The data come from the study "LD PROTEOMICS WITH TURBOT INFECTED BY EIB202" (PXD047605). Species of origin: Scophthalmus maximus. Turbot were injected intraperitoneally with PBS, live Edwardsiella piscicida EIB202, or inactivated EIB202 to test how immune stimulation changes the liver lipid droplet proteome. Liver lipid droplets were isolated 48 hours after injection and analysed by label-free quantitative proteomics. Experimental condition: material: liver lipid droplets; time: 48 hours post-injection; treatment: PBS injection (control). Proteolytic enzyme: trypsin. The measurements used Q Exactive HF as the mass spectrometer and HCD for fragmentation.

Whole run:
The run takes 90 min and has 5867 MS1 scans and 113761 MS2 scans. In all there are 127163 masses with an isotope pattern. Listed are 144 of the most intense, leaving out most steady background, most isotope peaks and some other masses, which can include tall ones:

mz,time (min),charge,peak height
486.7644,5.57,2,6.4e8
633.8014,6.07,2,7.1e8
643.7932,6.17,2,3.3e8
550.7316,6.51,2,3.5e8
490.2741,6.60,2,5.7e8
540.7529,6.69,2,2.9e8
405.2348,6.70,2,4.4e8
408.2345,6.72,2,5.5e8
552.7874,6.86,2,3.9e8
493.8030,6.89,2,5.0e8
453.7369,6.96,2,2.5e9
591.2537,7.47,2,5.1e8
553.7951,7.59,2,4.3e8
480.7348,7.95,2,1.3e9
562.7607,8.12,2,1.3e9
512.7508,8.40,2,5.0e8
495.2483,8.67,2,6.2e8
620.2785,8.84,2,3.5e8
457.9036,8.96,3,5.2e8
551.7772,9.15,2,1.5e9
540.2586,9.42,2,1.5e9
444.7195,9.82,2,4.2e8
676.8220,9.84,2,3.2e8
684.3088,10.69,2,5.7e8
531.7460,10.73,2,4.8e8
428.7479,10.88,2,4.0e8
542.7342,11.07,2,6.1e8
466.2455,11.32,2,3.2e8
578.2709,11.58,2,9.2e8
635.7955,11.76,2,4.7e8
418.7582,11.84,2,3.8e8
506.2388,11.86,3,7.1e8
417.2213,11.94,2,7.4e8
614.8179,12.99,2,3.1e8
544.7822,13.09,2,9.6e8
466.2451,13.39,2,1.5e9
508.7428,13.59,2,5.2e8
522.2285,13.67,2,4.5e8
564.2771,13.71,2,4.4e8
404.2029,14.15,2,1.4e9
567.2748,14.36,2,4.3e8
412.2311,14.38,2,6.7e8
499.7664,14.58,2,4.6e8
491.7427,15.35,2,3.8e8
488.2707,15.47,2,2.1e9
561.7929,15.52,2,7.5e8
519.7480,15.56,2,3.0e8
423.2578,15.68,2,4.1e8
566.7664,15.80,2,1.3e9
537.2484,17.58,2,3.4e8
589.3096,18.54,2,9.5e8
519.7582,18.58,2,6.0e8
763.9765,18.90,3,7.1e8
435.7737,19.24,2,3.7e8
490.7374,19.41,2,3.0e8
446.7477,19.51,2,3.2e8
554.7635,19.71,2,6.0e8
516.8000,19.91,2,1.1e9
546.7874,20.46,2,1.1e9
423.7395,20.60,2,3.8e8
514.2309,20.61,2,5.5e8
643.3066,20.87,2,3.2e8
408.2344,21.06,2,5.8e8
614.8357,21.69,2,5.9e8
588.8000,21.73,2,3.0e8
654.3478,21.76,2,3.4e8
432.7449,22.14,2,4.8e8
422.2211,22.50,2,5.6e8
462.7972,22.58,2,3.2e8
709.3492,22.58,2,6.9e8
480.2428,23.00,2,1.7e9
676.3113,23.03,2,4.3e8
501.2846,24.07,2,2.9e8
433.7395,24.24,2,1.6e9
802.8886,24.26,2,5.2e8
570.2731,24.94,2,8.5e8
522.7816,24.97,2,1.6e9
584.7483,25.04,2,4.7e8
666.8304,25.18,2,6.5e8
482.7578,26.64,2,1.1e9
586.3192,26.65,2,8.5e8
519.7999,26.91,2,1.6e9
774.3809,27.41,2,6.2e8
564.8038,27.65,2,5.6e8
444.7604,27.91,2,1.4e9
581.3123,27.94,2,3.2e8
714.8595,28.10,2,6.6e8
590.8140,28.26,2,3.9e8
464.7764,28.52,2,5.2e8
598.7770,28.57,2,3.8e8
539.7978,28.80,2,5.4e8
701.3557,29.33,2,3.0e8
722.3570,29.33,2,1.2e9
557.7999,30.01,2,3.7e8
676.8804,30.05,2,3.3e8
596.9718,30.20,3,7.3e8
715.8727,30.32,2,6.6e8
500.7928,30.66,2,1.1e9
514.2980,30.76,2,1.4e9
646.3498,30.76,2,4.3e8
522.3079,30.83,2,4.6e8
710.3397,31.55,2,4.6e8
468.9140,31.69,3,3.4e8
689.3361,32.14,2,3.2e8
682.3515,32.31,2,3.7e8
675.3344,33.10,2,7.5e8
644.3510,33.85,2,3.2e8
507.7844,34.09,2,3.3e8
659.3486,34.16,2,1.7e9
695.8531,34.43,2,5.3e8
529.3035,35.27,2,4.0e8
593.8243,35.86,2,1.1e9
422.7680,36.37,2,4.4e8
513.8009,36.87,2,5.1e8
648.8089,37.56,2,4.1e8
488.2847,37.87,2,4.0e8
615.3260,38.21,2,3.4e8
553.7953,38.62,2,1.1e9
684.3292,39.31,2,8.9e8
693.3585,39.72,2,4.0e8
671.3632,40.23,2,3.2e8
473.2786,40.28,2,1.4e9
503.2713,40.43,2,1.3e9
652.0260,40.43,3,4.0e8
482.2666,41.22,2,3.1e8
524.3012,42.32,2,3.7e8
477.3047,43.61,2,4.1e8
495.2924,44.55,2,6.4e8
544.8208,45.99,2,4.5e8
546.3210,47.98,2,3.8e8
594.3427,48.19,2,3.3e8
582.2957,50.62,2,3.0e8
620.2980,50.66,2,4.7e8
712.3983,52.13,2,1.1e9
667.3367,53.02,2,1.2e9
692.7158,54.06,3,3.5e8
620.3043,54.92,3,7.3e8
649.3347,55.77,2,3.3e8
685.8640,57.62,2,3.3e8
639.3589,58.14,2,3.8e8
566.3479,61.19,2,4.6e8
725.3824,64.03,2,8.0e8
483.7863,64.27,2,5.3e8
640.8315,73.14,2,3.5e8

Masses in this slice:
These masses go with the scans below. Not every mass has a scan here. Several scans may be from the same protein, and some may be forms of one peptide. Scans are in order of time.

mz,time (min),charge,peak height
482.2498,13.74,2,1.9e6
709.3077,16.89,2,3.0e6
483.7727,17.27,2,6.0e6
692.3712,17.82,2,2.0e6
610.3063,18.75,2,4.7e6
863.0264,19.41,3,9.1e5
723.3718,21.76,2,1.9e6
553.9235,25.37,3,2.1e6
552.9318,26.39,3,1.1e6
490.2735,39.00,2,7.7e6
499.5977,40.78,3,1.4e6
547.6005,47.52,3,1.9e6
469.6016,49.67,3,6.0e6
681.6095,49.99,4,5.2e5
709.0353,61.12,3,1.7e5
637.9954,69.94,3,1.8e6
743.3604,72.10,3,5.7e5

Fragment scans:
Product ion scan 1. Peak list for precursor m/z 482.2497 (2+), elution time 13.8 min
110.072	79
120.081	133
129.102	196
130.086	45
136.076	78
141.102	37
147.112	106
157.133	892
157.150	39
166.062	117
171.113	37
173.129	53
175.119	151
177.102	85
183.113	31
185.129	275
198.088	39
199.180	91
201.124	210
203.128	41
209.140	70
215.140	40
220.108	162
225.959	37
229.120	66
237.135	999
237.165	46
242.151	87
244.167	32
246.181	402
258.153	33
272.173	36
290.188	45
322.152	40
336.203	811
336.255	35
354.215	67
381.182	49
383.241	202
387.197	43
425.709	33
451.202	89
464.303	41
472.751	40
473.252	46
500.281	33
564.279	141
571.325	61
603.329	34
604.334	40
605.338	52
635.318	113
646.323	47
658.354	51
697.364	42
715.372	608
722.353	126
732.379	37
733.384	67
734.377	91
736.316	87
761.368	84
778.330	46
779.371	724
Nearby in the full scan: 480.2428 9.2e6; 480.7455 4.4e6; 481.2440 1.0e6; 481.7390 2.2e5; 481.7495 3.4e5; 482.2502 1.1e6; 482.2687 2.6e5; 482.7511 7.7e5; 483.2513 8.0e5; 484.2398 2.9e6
First choice: ALGSALEM(ox)R, 0.99
Explained peaks: 157.133 [a2], 175.119 [y1], 185.129 [b2], 242.151 [b3], 322.152 [y2], 381.182 [y7-18^2], 387.197 [y3-64], 451.202 [y3], 473.252 [parent-18^2], 500.281 [y4-64], 564.279 [y4], 635.318 [y5], 658.354 [y6-64], 715.372 [y7-64], 722.353 [y6], 761.368 [y7-18], 779.371 [y7]

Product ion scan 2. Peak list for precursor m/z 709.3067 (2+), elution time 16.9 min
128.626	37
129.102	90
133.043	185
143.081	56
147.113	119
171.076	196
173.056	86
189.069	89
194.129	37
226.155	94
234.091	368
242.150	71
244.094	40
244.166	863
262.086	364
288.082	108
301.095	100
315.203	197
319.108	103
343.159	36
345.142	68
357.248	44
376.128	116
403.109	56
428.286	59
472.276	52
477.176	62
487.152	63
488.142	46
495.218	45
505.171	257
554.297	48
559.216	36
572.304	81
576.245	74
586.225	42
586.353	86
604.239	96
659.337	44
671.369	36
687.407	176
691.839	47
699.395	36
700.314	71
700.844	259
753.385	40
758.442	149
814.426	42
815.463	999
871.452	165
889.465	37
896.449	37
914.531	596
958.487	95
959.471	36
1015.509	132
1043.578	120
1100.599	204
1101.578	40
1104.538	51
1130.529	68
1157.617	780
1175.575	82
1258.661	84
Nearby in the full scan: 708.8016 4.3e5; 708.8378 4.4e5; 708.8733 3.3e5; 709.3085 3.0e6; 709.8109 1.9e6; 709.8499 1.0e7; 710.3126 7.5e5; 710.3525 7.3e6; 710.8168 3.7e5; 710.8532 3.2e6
First choice: DGDDGSGDQVDIPK, 0.99
Explained peaks: 129.102 [y1-18], 147.113 [y1], 173.056 [b2], 226.155 [y2-18], 244.166 [y2], 288.082 [b3], 343.159 [internal-DQV], 357.248 [y3], 403.109 [b4], 472.276 [y4], 699.395 [y6], 814.426 [y7], 871.452 [y8], 958.487 [y9], 1015.509 [y10], 1130.529 [y11]
Apparently also in the isolation window: C(cam)TGGEVGATSALAPK (2+), giving 262.086 [b2], 315.203 [y3], 319.108 [b3], 376.128 [b4], 428.286 [y4], 505.171 [b5], 586.353 [y6], 604.239 [b6], 687.407 [y7], 758.442 [y8], 815.463 [y9], 914.531 [y10], 1043.578 [y11], 1100.599 [y12], 1157.617 [y13], 1258.661 [y14]

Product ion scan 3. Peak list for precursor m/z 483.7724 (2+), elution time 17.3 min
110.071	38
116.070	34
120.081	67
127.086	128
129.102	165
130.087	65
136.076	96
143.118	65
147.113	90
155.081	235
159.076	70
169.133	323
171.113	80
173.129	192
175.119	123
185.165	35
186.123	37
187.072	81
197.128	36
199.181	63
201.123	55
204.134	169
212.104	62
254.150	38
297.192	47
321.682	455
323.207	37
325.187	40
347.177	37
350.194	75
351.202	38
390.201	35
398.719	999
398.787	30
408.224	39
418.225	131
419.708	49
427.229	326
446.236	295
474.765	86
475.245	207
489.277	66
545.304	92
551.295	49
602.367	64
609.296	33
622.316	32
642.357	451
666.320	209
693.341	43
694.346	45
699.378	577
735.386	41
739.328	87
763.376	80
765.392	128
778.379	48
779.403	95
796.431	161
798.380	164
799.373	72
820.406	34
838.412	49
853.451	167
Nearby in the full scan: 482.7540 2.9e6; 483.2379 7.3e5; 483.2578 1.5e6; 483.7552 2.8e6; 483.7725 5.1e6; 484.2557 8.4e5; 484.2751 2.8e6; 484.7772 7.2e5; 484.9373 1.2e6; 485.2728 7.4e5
First choice: LGPGPVGVDR, 0.99
Explained peaks: 127.086 [internal-GP-28], 143.118 [a2], 155.081 [internal-GP], 169.133 [internal-PV-28], 171.113 [b2], 175.119 [y1], 197.128 [internal-PV], 212.104 [internal-GPG], 254.150 [internal-GPV], 297.192 [a4], 321.682 [y6^2], 325.187 [b4], 350.194 [y7^2], 351.202 [internal-PGPV], 398.719 [y8^2], 408.224 [internal-PGPVG], 418.225 [y9-18^2], 427.229 [y9^2], 446.236 [y4], 474.765 [parent-18^2], 545.304 [y5], 642.357 [y6], 699.378 [y7], 779.403 [y8-17], 796.431 [y8], 853.451 [y9]

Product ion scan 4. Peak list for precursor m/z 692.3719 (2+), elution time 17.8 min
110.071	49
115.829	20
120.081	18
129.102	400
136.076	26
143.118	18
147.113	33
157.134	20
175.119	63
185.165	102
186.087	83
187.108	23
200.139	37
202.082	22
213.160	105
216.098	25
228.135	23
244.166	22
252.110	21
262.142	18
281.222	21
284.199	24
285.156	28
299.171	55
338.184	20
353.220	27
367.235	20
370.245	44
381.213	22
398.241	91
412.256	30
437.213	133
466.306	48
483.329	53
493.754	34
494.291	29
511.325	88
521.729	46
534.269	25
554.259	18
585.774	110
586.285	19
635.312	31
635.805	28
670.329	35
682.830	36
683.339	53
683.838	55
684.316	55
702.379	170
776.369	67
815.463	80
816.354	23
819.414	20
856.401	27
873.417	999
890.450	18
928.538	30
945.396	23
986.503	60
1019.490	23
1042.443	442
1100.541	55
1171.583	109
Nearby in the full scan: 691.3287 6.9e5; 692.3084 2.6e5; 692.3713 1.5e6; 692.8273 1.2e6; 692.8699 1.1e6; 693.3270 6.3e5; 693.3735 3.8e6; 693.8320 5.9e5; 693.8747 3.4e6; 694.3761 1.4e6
First choice: LVANLPGGQSQSGR, 0.99
Explained peaks: 175.119 [y1], 185.165 [a2], 186.087 [internal-AN], 200.139 [internal-NL-28], 213.160 [b2], 216.098 [internal-QS], 228.135 [internal-NL], 284.199 [b3], 285.156 [internal-VAN], 299.171 [internal-ANL], 370.245 [a4], 381.213 [b4-17], 398.241 [b4], 437.213 [y9^2], 483.329 [a5], 493.754 [y10^2], 511.325 [b5], 534.269 [y5], 776.369 [y8], 856.401 [y9-17], 873.417 [y9], 986.503 [y10], 1100.541 [y11], 1171.583 [y12]

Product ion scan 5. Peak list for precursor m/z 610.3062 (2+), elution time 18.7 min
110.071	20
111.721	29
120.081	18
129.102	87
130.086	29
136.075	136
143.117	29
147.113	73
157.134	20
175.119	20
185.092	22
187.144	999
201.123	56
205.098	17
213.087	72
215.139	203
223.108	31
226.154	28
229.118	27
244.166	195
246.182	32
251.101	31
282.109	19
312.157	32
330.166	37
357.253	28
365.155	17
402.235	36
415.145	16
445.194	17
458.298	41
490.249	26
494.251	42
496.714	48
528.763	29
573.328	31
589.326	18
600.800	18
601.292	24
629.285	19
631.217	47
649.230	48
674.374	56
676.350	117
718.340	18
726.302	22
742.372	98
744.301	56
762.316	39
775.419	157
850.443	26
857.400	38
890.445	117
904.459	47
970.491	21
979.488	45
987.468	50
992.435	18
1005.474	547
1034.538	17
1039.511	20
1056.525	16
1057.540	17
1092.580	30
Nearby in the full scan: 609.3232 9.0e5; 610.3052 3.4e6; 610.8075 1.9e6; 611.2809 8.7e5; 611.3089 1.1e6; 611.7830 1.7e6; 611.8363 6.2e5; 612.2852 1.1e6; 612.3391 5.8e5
First choice: TLDDTTDTLPK, 0.99
Explained peaks: 129.102 [y1-18], 130.086 [y1-17], 147.113 [y1], 187.144 [a2], 201.123 [internal-LD-28], 215.139 [b2], 226.154 [y2-18], 229.118 [internal-LD], 244.166 [y2], 312.157 [b3-18], 330.166 [b3], 357.253 [y3], 445.194 [b4], 458.298 [y4], 573.328 [y5], 674.374 [y6], 744.301 [b7-18], 762.316 [b7], 775.419 [y7], 890.445 [y8], 987.468 [y9-18], 1005.474 [y9]

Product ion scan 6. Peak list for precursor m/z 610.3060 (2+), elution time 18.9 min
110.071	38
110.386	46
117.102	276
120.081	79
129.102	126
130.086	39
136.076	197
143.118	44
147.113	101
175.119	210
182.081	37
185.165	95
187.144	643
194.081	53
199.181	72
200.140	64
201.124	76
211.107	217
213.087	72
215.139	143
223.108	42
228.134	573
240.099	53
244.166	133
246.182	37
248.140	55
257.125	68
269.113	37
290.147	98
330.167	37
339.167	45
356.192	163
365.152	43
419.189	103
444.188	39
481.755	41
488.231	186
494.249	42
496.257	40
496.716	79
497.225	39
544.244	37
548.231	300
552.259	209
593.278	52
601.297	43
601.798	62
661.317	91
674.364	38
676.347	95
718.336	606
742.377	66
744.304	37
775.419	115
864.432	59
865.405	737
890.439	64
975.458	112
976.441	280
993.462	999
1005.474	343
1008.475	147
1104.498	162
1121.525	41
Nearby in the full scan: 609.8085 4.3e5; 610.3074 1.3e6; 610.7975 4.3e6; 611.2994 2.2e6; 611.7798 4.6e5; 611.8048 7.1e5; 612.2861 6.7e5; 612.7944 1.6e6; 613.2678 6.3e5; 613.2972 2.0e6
The same precursor as scan 5 and at about the same time. Shared peaks include scan 5's b2, b3, y1, y2, y6, y7, y8 and y9.
First choice: TLDDTTDTLPK, 0.99
Explained peaks: 129.102 [y1-18], 130.086 [y1-17], 147.113 [y1], 187.144 [a2], 215.139 [b2], 244.166 [y2], 330.167 [b3], 601.297 [parent-18^2], 601.798 [parent-17^2], 674.364 [y6], 744.304 [b7-18], 775.419 [y7], 890.439 [y8], 976.441 [b9], 1005.474 [y9]

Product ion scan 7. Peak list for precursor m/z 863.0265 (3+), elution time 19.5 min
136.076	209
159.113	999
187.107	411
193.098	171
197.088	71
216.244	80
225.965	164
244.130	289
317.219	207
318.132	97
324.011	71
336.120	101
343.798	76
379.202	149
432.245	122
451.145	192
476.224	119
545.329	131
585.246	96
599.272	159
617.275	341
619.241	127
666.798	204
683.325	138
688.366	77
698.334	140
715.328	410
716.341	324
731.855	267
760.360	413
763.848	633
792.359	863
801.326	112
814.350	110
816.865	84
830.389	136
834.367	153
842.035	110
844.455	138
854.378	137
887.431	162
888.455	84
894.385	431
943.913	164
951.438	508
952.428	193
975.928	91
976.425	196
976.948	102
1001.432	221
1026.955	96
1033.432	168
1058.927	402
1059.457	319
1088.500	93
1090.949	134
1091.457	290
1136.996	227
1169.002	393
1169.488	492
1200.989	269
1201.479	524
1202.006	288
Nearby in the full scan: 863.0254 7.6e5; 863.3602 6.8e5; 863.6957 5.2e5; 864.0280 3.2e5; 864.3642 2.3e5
First choice: SVGYDDYGM(ox)GPPPM(diox)HPGGYGTMPR, 0.20; alternatively SVGYDDYGM(ox)GPPPMHPGGYGTM(diox)PR, 0.15; alternatively SVGYDDYGMGPPPM(diox)HPGGYGTM(ox)PR, 0.05; alternatively another sequence or form, 0.60
The site of the modification is ambiguous.
Explained peaks under the best match: 136.076 [Y immonium], 159.113 [a2], 187.107 [b2], 244.130 [b3], 336.120 [internal-GYD], 451.145 [internal-GYDD], 619.241 [b6-18], 666.798 [y12^2], 715.328 [y13^2], 763.848 [y14^2], 792.359 [y15^2], 894.385 [y17^2], 975.928 [y18^2], 976.425 [y18^2 M+1], 1001.432 [y19-64^2], 1033.432 [y19^2], 1090.949 [y20^2], 1091.457 [y20^2 M+1], 1200.989 [y22^2]

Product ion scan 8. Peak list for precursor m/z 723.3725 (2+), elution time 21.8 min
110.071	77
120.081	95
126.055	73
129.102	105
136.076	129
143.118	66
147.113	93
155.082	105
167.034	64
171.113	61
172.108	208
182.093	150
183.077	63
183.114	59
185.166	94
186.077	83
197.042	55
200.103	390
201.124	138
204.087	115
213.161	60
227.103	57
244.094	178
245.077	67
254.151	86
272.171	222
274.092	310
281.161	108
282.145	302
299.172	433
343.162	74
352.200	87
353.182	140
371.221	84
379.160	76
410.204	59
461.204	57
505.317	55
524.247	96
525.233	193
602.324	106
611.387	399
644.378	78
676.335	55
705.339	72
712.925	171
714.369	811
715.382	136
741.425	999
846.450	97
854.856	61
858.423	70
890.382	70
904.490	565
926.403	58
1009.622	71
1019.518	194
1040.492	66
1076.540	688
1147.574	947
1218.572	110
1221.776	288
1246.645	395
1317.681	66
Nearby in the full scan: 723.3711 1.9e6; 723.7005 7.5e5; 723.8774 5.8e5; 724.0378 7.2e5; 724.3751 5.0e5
First choice: QAVAGDYPTATVPR, 0.99
Explained peaks: 136.076 [Y immonium], 143.118 [internal-AV-28], 171.113 [internal-AV], 172.108 [a2], 182.093 [b2-18], 183.077 [b2-17], 183.114 [internal-TV-18], 200.103 [b2], 201.124 [internal-TV], 244.094 [internal-AGD], 272.171 [y2], 281.161 [b3-18], 282.145 [b3-17], 299.172 [b3], 343.162 [internal-VAGD], 352.200 [b4-18], 353.182 [b4-17], 371.221 [y7^2], 410.204 [b5-17], 524.247 [b6-18], 525.233 [b6-17], 644.378 [y6], 714.369 [parent-18^2], 741.425 [y7], 904.490 [y8], 1019.518 [y9], 1076.540 [y10], 1147.574 [y11], 1246.645 [y12], 1317.681 [y13]

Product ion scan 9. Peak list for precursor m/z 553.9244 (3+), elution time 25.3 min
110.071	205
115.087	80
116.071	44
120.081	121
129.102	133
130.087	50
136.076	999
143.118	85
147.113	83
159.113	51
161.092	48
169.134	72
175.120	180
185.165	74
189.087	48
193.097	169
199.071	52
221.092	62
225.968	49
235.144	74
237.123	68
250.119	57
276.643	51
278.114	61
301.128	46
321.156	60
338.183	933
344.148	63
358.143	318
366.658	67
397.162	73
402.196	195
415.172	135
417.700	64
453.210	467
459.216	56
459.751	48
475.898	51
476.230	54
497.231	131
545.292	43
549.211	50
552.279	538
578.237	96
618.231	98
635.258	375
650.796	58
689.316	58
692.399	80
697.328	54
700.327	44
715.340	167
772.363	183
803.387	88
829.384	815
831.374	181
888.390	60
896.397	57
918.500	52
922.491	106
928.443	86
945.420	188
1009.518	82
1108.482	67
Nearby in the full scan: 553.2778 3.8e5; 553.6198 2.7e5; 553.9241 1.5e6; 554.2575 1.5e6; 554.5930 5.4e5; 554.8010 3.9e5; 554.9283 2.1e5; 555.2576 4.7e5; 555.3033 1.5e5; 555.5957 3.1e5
First choice: NYHYGPVGGYVDYR, 0.99
Explained peaks: 110.071 [H immonium], 136.076 [Y immonium], 175.120 [y1], 193.097 [internal-YG-28], 221.092 [internal-YG], 250.119 [a2], 276.643 [y4^2], 278.114 [b2], 301.128 [internal-YH], 321.156 [y2-17], 338.183 [y2], 358.143 [b6-17^2], 366.658 [b6^2], 397.162 [b3-18], 415.172 [b3], 453.210 [y3], 552.279 [y4], 578.237 [b4], 618.231 [b5-17], 635.258 [b5], 697.328 [y5-18], 715.340 [y5], 772.363 [y6], 803.387 [a7], 829.384 [y7], 831.374 [b7], 888.390 [b8], 928.443 [y8], 945.420 [b9], 1108.482 [b10]

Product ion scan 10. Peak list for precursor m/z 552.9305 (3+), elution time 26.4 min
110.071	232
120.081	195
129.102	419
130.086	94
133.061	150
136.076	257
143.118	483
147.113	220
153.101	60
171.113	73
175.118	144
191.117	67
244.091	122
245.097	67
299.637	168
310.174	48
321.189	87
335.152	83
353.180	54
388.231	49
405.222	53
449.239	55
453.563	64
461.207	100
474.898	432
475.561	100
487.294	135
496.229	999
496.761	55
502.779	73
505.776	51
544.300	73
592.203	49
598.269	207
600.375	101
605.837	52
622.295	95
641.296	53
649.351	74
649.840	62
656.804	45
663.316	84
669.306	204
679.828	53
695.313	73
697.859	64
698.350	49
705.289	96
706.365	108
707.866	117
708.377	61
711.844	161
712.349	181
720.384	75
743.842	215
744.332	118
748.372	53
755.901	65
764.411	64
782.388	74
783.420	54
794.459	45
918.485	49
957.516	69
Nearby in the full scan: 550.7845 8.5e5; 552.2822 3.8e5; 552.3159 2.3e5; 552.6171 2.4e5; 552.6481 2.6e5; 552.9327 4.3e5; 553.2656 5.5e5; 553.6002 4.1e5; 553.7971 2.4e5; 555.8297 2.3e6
First choice: GLPM(ox)M(ox)AELLAHGNDR, 0.99
Explained peaks: 110.071 [H immonium], 143.118 [a2], 153.101 [b2-18], 171.113 [b2], 175.118 [y1], 299.637 [y5^2], 335.152 [y6^2], 461.207 [y4], 496.229 [y13^3], 598.269 [y5], 663.316 [y12-64^2], 669.306 [y6], 695.313 [y12^2], 705.289 [internal-PM(ox)M(ox)AEL], 711.844 [y13-64^2], 712.349 [y13-64^2 M+1], 743.842 [y13^2], 782.388 [y7]

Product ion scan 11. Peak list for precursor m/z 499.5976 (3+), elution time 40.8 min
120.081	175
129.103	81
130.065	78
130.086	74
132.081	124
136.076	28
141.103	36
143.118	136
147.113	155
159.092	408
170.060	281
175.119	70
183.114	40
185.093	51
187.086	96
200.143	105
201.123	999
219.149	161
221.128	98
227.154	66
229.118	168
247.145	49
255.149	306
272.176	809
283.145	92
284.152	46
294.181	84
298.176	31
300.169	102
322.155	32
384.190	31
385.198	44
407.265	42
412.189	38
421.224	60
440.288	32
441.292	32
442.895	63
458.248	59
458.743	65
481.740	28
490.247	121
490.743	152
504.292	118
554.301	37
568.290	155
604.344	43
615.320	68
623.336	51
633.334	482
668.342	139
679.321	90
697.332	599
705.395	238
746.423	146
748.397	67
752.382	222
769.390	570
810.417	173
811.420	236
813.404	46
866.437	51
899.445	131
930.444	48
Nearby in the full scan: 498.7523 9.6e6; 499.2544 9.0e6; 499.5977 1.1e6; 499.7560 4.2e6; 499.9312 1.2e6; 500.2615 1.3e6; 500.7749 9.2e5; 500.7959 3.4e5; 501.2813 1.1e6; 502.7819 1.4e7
First choice: GIPSLVSM(ox)LDHPSK, 0.60; alternatively GSVNVISAGSMSLFK, 0.05; alternatively another sequence or form, 0.35
More than one sequence is compatible with the scan.
Explained peaks under the best match: 129.103 [y1-18], 130.086 [y1-17], 143.118 [a2], 147.113 [y1], 283.145 [y5-18^2], 442.895 [y12^3], 615.320 [y11^2], 866.437 [y8-64], 930.444 [y8]

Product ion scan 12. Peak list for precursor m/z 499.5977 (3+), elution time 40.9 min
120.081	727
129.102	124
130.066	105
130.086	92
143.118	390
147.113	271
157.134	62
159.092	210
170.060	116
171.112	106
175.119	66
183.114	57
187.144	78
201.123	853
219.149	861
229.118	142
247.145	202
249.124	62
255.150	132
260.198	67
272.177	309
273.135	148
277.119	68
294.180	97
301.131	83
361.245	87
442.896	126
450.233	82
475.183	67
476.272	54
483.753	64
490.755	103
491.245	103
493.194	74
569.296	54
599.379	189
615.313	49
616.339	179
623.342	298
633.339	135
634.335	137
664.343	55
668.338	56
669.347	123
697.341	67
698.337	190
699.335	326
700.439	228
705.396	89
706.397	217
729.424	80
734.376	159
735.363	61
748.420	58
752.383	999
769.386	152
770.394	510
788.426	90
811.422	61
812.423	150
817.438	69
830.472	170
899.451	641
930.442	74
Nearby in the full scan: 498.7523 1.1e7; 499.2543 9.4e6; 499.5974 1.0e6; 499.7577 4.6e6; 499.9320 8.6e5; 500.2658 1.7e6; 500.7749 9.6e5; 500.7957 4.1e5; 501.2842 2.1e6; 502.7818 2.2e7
First choice: GIPSLVSM(ox)LDHPSK, 0.90
Explained peaks: 129.102 [y1-18], 130.086 [y1-17], 143.118 [a2], 147.113 [y1], 171.112 [b2], 442.896 [y12^3], 615.313 [y11^2], 930.442 [y8]
Apparently also in the isolation window: VFEFDTIK (2+), giving 247.145 [b2], 260.198 [y2], 361.245 [y3], 476.272 [y4], 623.342 [y5], 752.383 [y6], 899.451 [y7]

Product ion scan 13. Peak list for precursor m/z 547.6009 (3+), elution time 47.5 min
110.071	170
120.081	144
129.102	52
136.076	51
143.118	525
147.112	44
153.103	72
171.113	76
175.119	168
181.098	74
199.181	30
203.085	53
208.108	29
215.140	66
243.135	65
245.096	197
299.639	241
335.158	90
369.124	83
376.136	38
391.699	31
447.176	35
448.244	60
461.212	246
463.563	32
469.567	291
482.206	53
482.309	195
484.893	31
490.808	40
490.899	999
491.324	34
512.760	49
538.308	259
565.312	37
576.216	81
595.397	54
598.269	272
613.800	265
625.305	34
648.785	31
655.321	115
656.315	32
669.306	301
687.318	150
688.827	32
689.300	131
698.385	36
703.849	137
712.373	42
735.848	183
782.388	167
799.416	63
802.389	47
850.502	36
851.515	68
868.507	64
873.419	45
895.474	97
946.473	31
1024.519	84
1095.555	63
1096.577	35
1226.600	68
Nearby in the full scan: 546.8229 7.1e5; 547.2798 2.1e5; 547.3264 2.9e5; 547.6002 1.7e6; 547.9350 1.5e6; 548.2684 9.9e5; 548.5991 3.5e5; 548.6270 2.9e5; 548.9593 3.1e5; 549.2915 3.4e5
Relative to scan 10, the neutral mass is about 15.99 Da lighter. The peaks in common include scan 10's b2, y1, y4, y5, y5^2, y6, y6^2 and y7. Moved by the same mass, divided by the ion's charge: scan 10's y12^2 to 687.318, y13^2 to 735.848, y13^3 to 490.899.
First choice: GLPM(ox)MAELLAHGNDR, 0.98
Explained peaks: 110.071 [H immonium], 143.118 [a2], 153.103 [b2-18], 171.113 [b2], 175.119 [y1], 203.085 [internal-MA], 215.140 [internal-EL-28], 243.135 [internal-EL], 245.096 [internal-PM(ox)], 299.639 [y5^2], 335.158 [y6^2], 376.136 [internal-PM(ox)M], 391.699 [y7^2], 447.176 [internal-PM(ox)MA], 448.244 [y8^2], 461.212 [y4], 490.899 [y13^3], 512.760 [y9^2], 576.216 [internal-PM(ox)MAE], 598.269 [y5], 613.800 [y11^2], 655.321 [y12-64^2], 669.306 [y6], 687.318 [y12^2], 689.300 [internal-PM(ox)MAEL], 703.849 [y13-64^2], 735.848 [y13^2], 782.388 [y7], 895.474 [y8], 1024.519 [y9], 1095.555 [y10], 1226.600 [y11]

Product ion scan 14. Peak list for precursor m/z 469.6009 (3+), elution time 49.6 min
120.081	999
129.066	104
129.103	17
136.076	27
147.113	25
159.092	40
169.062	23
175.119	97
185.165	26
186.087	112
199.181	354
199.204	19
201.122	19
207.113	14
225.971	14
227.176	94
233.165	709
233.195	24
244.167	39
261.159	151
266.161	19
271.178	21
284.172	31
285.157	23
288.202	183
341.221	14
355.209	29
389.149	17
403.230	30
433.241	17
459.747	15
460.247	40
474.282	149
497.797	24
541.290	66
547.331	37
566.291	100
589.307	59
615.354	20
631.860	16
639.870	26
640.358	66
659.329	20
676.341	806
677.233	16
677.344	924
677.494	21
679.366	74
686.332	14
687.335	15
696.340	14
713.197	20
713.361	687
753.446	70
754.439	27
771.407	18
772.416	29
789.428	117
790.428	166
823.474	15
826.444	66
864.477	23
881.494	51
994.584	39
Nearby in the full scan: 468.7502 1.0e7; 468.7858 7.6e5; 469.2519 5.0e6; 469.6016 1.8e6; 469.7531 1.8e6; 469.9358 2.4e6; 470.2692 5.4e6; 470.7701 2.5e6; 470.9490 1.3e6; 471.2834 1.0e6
First choice: GAGQVLQLVWAHK, 0.90
Explained peaks: 129.066 [b2], 129.103 [y1-18], 147.113 [y1], 159.092 [W immonium], 186.087 [b3], 266.161 [y2-18], 284.172 [y2], 355.209 [y3], 497.797 [y8^2], 541.290 [y4], 547.331 [y9^2], 639.870 [y11^2], 640.358 [y5], 753.446 [y6], 864.477 [y7-17], 881.494 [y7], 994.584 [y8]
Apparently also in the isolation window: FLSDWIR (2+), giving 175.119 [y1], 261.159 [b2], 288.202 [y2], 474.282 [y3], 589.307 [y4], 676.341 [y5], 789.428 [y6]

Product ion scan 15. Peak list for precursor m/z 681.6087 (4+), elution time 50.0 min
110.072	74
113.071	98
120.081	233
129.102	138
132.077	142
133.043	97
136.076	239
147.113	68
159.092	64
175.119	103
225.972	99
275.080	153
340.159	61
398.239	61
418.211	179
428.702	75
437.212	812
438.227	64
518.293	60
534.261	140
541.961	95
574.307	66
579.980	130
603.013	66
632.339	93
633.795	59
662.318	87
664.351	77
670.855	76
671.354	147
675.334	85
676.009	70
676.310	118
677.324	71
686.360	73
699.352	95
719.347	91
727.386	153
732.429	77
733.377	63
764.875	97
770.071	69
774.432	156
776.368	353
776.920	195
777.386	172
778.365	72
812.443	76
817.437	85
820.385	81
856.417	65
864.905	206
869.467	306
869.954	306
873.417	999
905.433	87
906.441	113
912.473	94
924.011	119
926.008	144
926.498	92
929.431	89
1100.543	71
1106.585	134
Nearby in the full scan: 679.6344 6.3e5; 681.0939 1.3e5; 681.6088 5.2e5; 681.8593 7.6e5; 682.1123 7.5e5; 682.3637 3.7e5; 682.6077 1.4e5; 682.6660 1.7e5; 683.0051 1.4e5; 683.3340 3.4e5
Compared with scan 4, this peptide measures about 1339.68 Da heavier. Recurring here: scan 4's y1, y5, y8, y9, y9^2 and y11.
First choice: NC(cam)QLLGLHAVPHLVANLPGGQSQSGR, 0.99
Explained peaks: 110.072 [H immonium], 133.043 [C(cam) immonium], 175.119 [y1], 275.080 [b2], 340.159 [internal-PGGQ], 398.239 [internal-LVAN], 428.702 [y9-17^2], 437.212 [y9^2], 518.293 [b14^3], 534.261 [y5], 541.961 [b15^3], 579.980 [b16^3], 662.318 [y6], 670.855 [b12^2], 719.347 [y7], 727.386 [b13^2], 774.432 [y23^3], 776.368 [y8], 776.920 [b14^2], 812.443 [b15^2], 869.467 [b16^2], 873.417 [y9], 926.008 [b17^2], 1100.543 [y11], 1106.585 [b10]

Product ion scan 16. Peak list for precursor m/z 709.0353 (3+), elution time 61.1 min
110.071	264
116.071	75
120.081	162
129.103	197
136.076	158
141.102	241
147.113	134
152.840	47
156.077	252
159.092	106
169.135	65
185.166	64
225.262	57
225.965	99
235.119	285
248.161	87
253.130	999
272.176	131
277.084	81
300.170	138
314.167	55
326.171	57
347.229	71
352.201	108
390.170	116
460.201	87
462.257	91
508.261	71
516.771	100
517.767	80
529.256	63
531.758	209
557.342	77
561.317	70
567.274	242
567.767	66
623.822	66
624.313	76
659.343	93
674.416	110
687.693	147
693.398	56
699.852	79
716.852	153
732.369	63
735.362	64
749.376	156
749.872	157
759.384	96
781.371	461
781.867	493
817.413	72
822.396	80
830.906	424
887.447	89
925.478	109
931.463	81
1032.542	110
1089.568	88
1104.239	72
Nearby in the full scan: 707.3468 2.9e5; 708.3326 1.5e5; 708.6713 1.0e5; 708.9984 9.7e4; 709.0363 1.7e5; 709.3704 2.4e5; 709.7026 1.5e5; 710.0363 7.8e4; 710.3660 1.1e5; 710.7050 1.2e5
First choice: M(ox)EIVDHALHALADEVIVPH, 0.90
Explained peaks: 110.071 [H immonium], 156.077 [y1], 235.119 [y2-18], 253.130 [y2], 277.084 [b2], 326.171 [b3-64], 352.201 [y3], 390.170 [b3], 531.758 [b9^2], 567.274 [b10^2], 623.822 [b11^2], 659.343 [b12^2], 693.398 [y6], 716.852 [b13^2], 781.371 [b14^2], 781.867 [b14^2 M+1], 830.906 [b15^2], 887.447 [b16^2]

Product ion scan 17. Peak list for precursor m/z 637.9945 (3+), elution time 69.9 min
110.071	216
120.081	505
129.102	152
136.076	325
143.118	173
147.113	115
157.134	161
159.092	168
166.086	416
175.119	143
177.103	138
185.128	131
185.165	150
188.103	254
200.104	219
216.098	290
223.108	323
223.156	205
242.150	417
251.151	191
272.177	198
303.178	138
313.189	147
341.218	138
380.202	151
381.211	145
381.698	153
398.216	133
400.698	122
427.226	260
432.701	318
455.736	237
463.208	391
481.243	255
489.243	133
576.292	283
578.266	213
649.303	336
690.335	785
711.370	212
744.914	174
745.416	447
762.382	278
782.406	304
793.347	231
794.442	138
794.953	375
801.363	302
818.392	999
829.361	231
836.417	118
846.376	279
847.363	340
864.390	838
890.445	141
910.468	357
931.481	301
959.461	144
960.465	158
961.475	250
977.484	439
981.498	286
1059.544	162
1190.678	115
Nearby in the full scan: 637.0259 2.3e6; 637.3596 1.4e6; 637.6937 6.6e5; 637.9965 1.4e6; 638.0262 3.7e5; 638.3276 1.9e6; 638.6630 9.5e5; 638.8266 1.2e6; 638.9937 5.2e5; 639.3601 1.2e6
First choice: NPSVLEAAAGAIQNLC(cam)AGR, 0.99
Explained peaks: 175.119 [y1], 200.104 [internal-AAG], 242.150 [internal-GAI], 303.178 [y3], 313.189 [internal-AIQ], 463.208 [y4], 576.292 [y5], 690.335 [y6], 711.370 [b7], 782.406 [b8], 801.363 [y7-17], 818.392 [y7], 836.417 [b9-17], 910.468 [b10], 931.481 [y8], 981.498 [b11], 1059.544 [y10]

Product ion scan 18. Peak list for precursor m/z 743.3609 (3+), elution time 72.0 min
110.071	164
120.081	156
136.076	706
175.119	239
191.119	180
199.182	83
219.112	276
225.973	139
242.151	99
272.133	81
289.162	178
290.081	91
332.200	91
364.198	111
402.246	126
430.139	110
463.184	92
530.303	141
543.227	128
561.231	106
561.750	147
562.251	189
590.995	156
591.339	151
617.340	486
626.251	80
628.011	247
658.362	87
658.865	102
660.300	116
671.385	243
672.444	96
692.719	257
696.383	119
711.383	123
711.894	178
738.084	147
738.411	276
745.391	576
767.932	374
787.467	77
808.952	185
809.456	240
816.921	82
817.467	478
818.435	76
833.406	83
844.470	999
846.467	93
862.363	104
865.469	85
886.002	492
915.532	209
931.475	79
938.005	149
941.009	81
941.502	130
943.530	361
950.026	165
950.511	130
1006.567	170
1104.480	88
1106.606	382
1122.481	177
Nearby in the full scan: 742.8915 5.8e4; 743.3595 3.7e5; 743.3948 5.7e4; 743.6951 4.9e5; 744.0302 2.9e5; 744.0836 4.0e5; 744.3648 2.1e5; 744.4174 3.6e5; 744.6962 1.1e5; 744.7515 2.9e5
First choice: EC(cam)TGLVDSLM(ox)YVVQSQINR, 0.99
Explained peaks: 136.076 [Y immonium], 175.119 [y1], 242.151 [internal-QI], 272.133 [y2-17], 289.162 [y2], 290.081 [b2], 364.198 [y6-18^2], 402.246 [y3], 430.139 [b4-18], 463.184 [internal-DSLM(ox)], 530.303 [y4], 543.227 [b5-18], 561.231 [b5], 617.340 [y5], 660.300 [b6], 745.391 [y6], 844.470 [y7], 862.363 [b8], 943.530 [y8], 1104.480 [b10-18], 1106.606 [y9], 1122.481 [b10]

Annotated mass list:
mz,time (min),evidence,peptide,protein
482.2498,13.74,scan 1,ALGSALEM(ox)R,Catenin delta-1-like (A0A8D3BBH1)
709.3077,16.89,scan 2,DGDDGSGDQVDIPK,Catenin delta-1-like (A0A8D3BBH1)
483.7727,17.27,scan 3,LGPGPVGVDR,Catenin delta-1-like (A0A8D3BBH1)
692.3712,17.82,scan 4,LVANLPGGQSQSGR,Catenin delta-1-like (A0A8D3BBH1)
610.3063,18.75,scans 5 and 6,TLDDTTDTLPK,Catenin delta-1-like (A0A8D3BBH1)
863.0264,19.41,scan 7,SVGYDDYGM(ox)GPPPM(diox)HPGGYGTMPR (only a guess),"Catenin delta-1-like (A0A8D3BBH1), if the peptide is right"
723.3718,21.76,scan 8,QAVAGDYPTATVPR,Catenin delta-1-like (A0A8D3BBH1)
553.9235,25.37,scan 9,NYHYGPVGGYVDYR,Catenin delta-1-like (A0A8D3BBH1)
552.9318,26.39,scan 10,GLPM(ox)M(ox)AELLAHGNDR,Catenin delta-1-like (A0A8D3BBH1)
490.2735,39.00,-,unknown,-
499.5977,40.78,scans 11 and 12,GIPSLVSM(ox)LDHPSK,Catenin delta-1-like (A0A8D3BBH1)
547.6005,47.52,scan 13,GLPM(ox)MAELLAHGNDR,Catenin delta-1-like (A0A8D3BBH1)
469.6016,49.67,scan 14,GAGQVLQLVWAHK,Catenin delta-1-like (A0A8D3BBH1)
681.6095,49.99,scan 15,NC(cam)QLLGLHAVPHLVANLPGGQSQSGR,Catenin delta-1-like (A0A8D3BBH1)
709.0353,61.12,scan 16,M(ox)EIVDHALHALADEVIVPH,Catenin delta-1-like (A0A8D3BBH1)
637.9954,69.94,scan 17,NPSVLEAAAGAIQNLC(cam)AGR,Catenin delta-1-like (A0A8D3BBH1)
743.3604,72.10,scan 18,EC(cam)TGLVDSLM(ox)YVVQSQINR,Catenin delta-1-like (A0A8D3BBH1)

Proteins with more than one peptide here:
- Scans 1, 2, 3, 4, 5, 6, 8, 9, 10, 12, 13, 14, 15, 16, 17 and 18: 14 peptides of Catenin delta-1-like (LOC118319242, A0A8D3BBH1). These scans cover residues 158-185, 242-250, 288-297, 391-404, 469-487, 535-553, 620-633, 662-680, 696-710, 728-753, 806-818 and 892-902 of its 903 residues. Scans 7 and 11 may belong here too.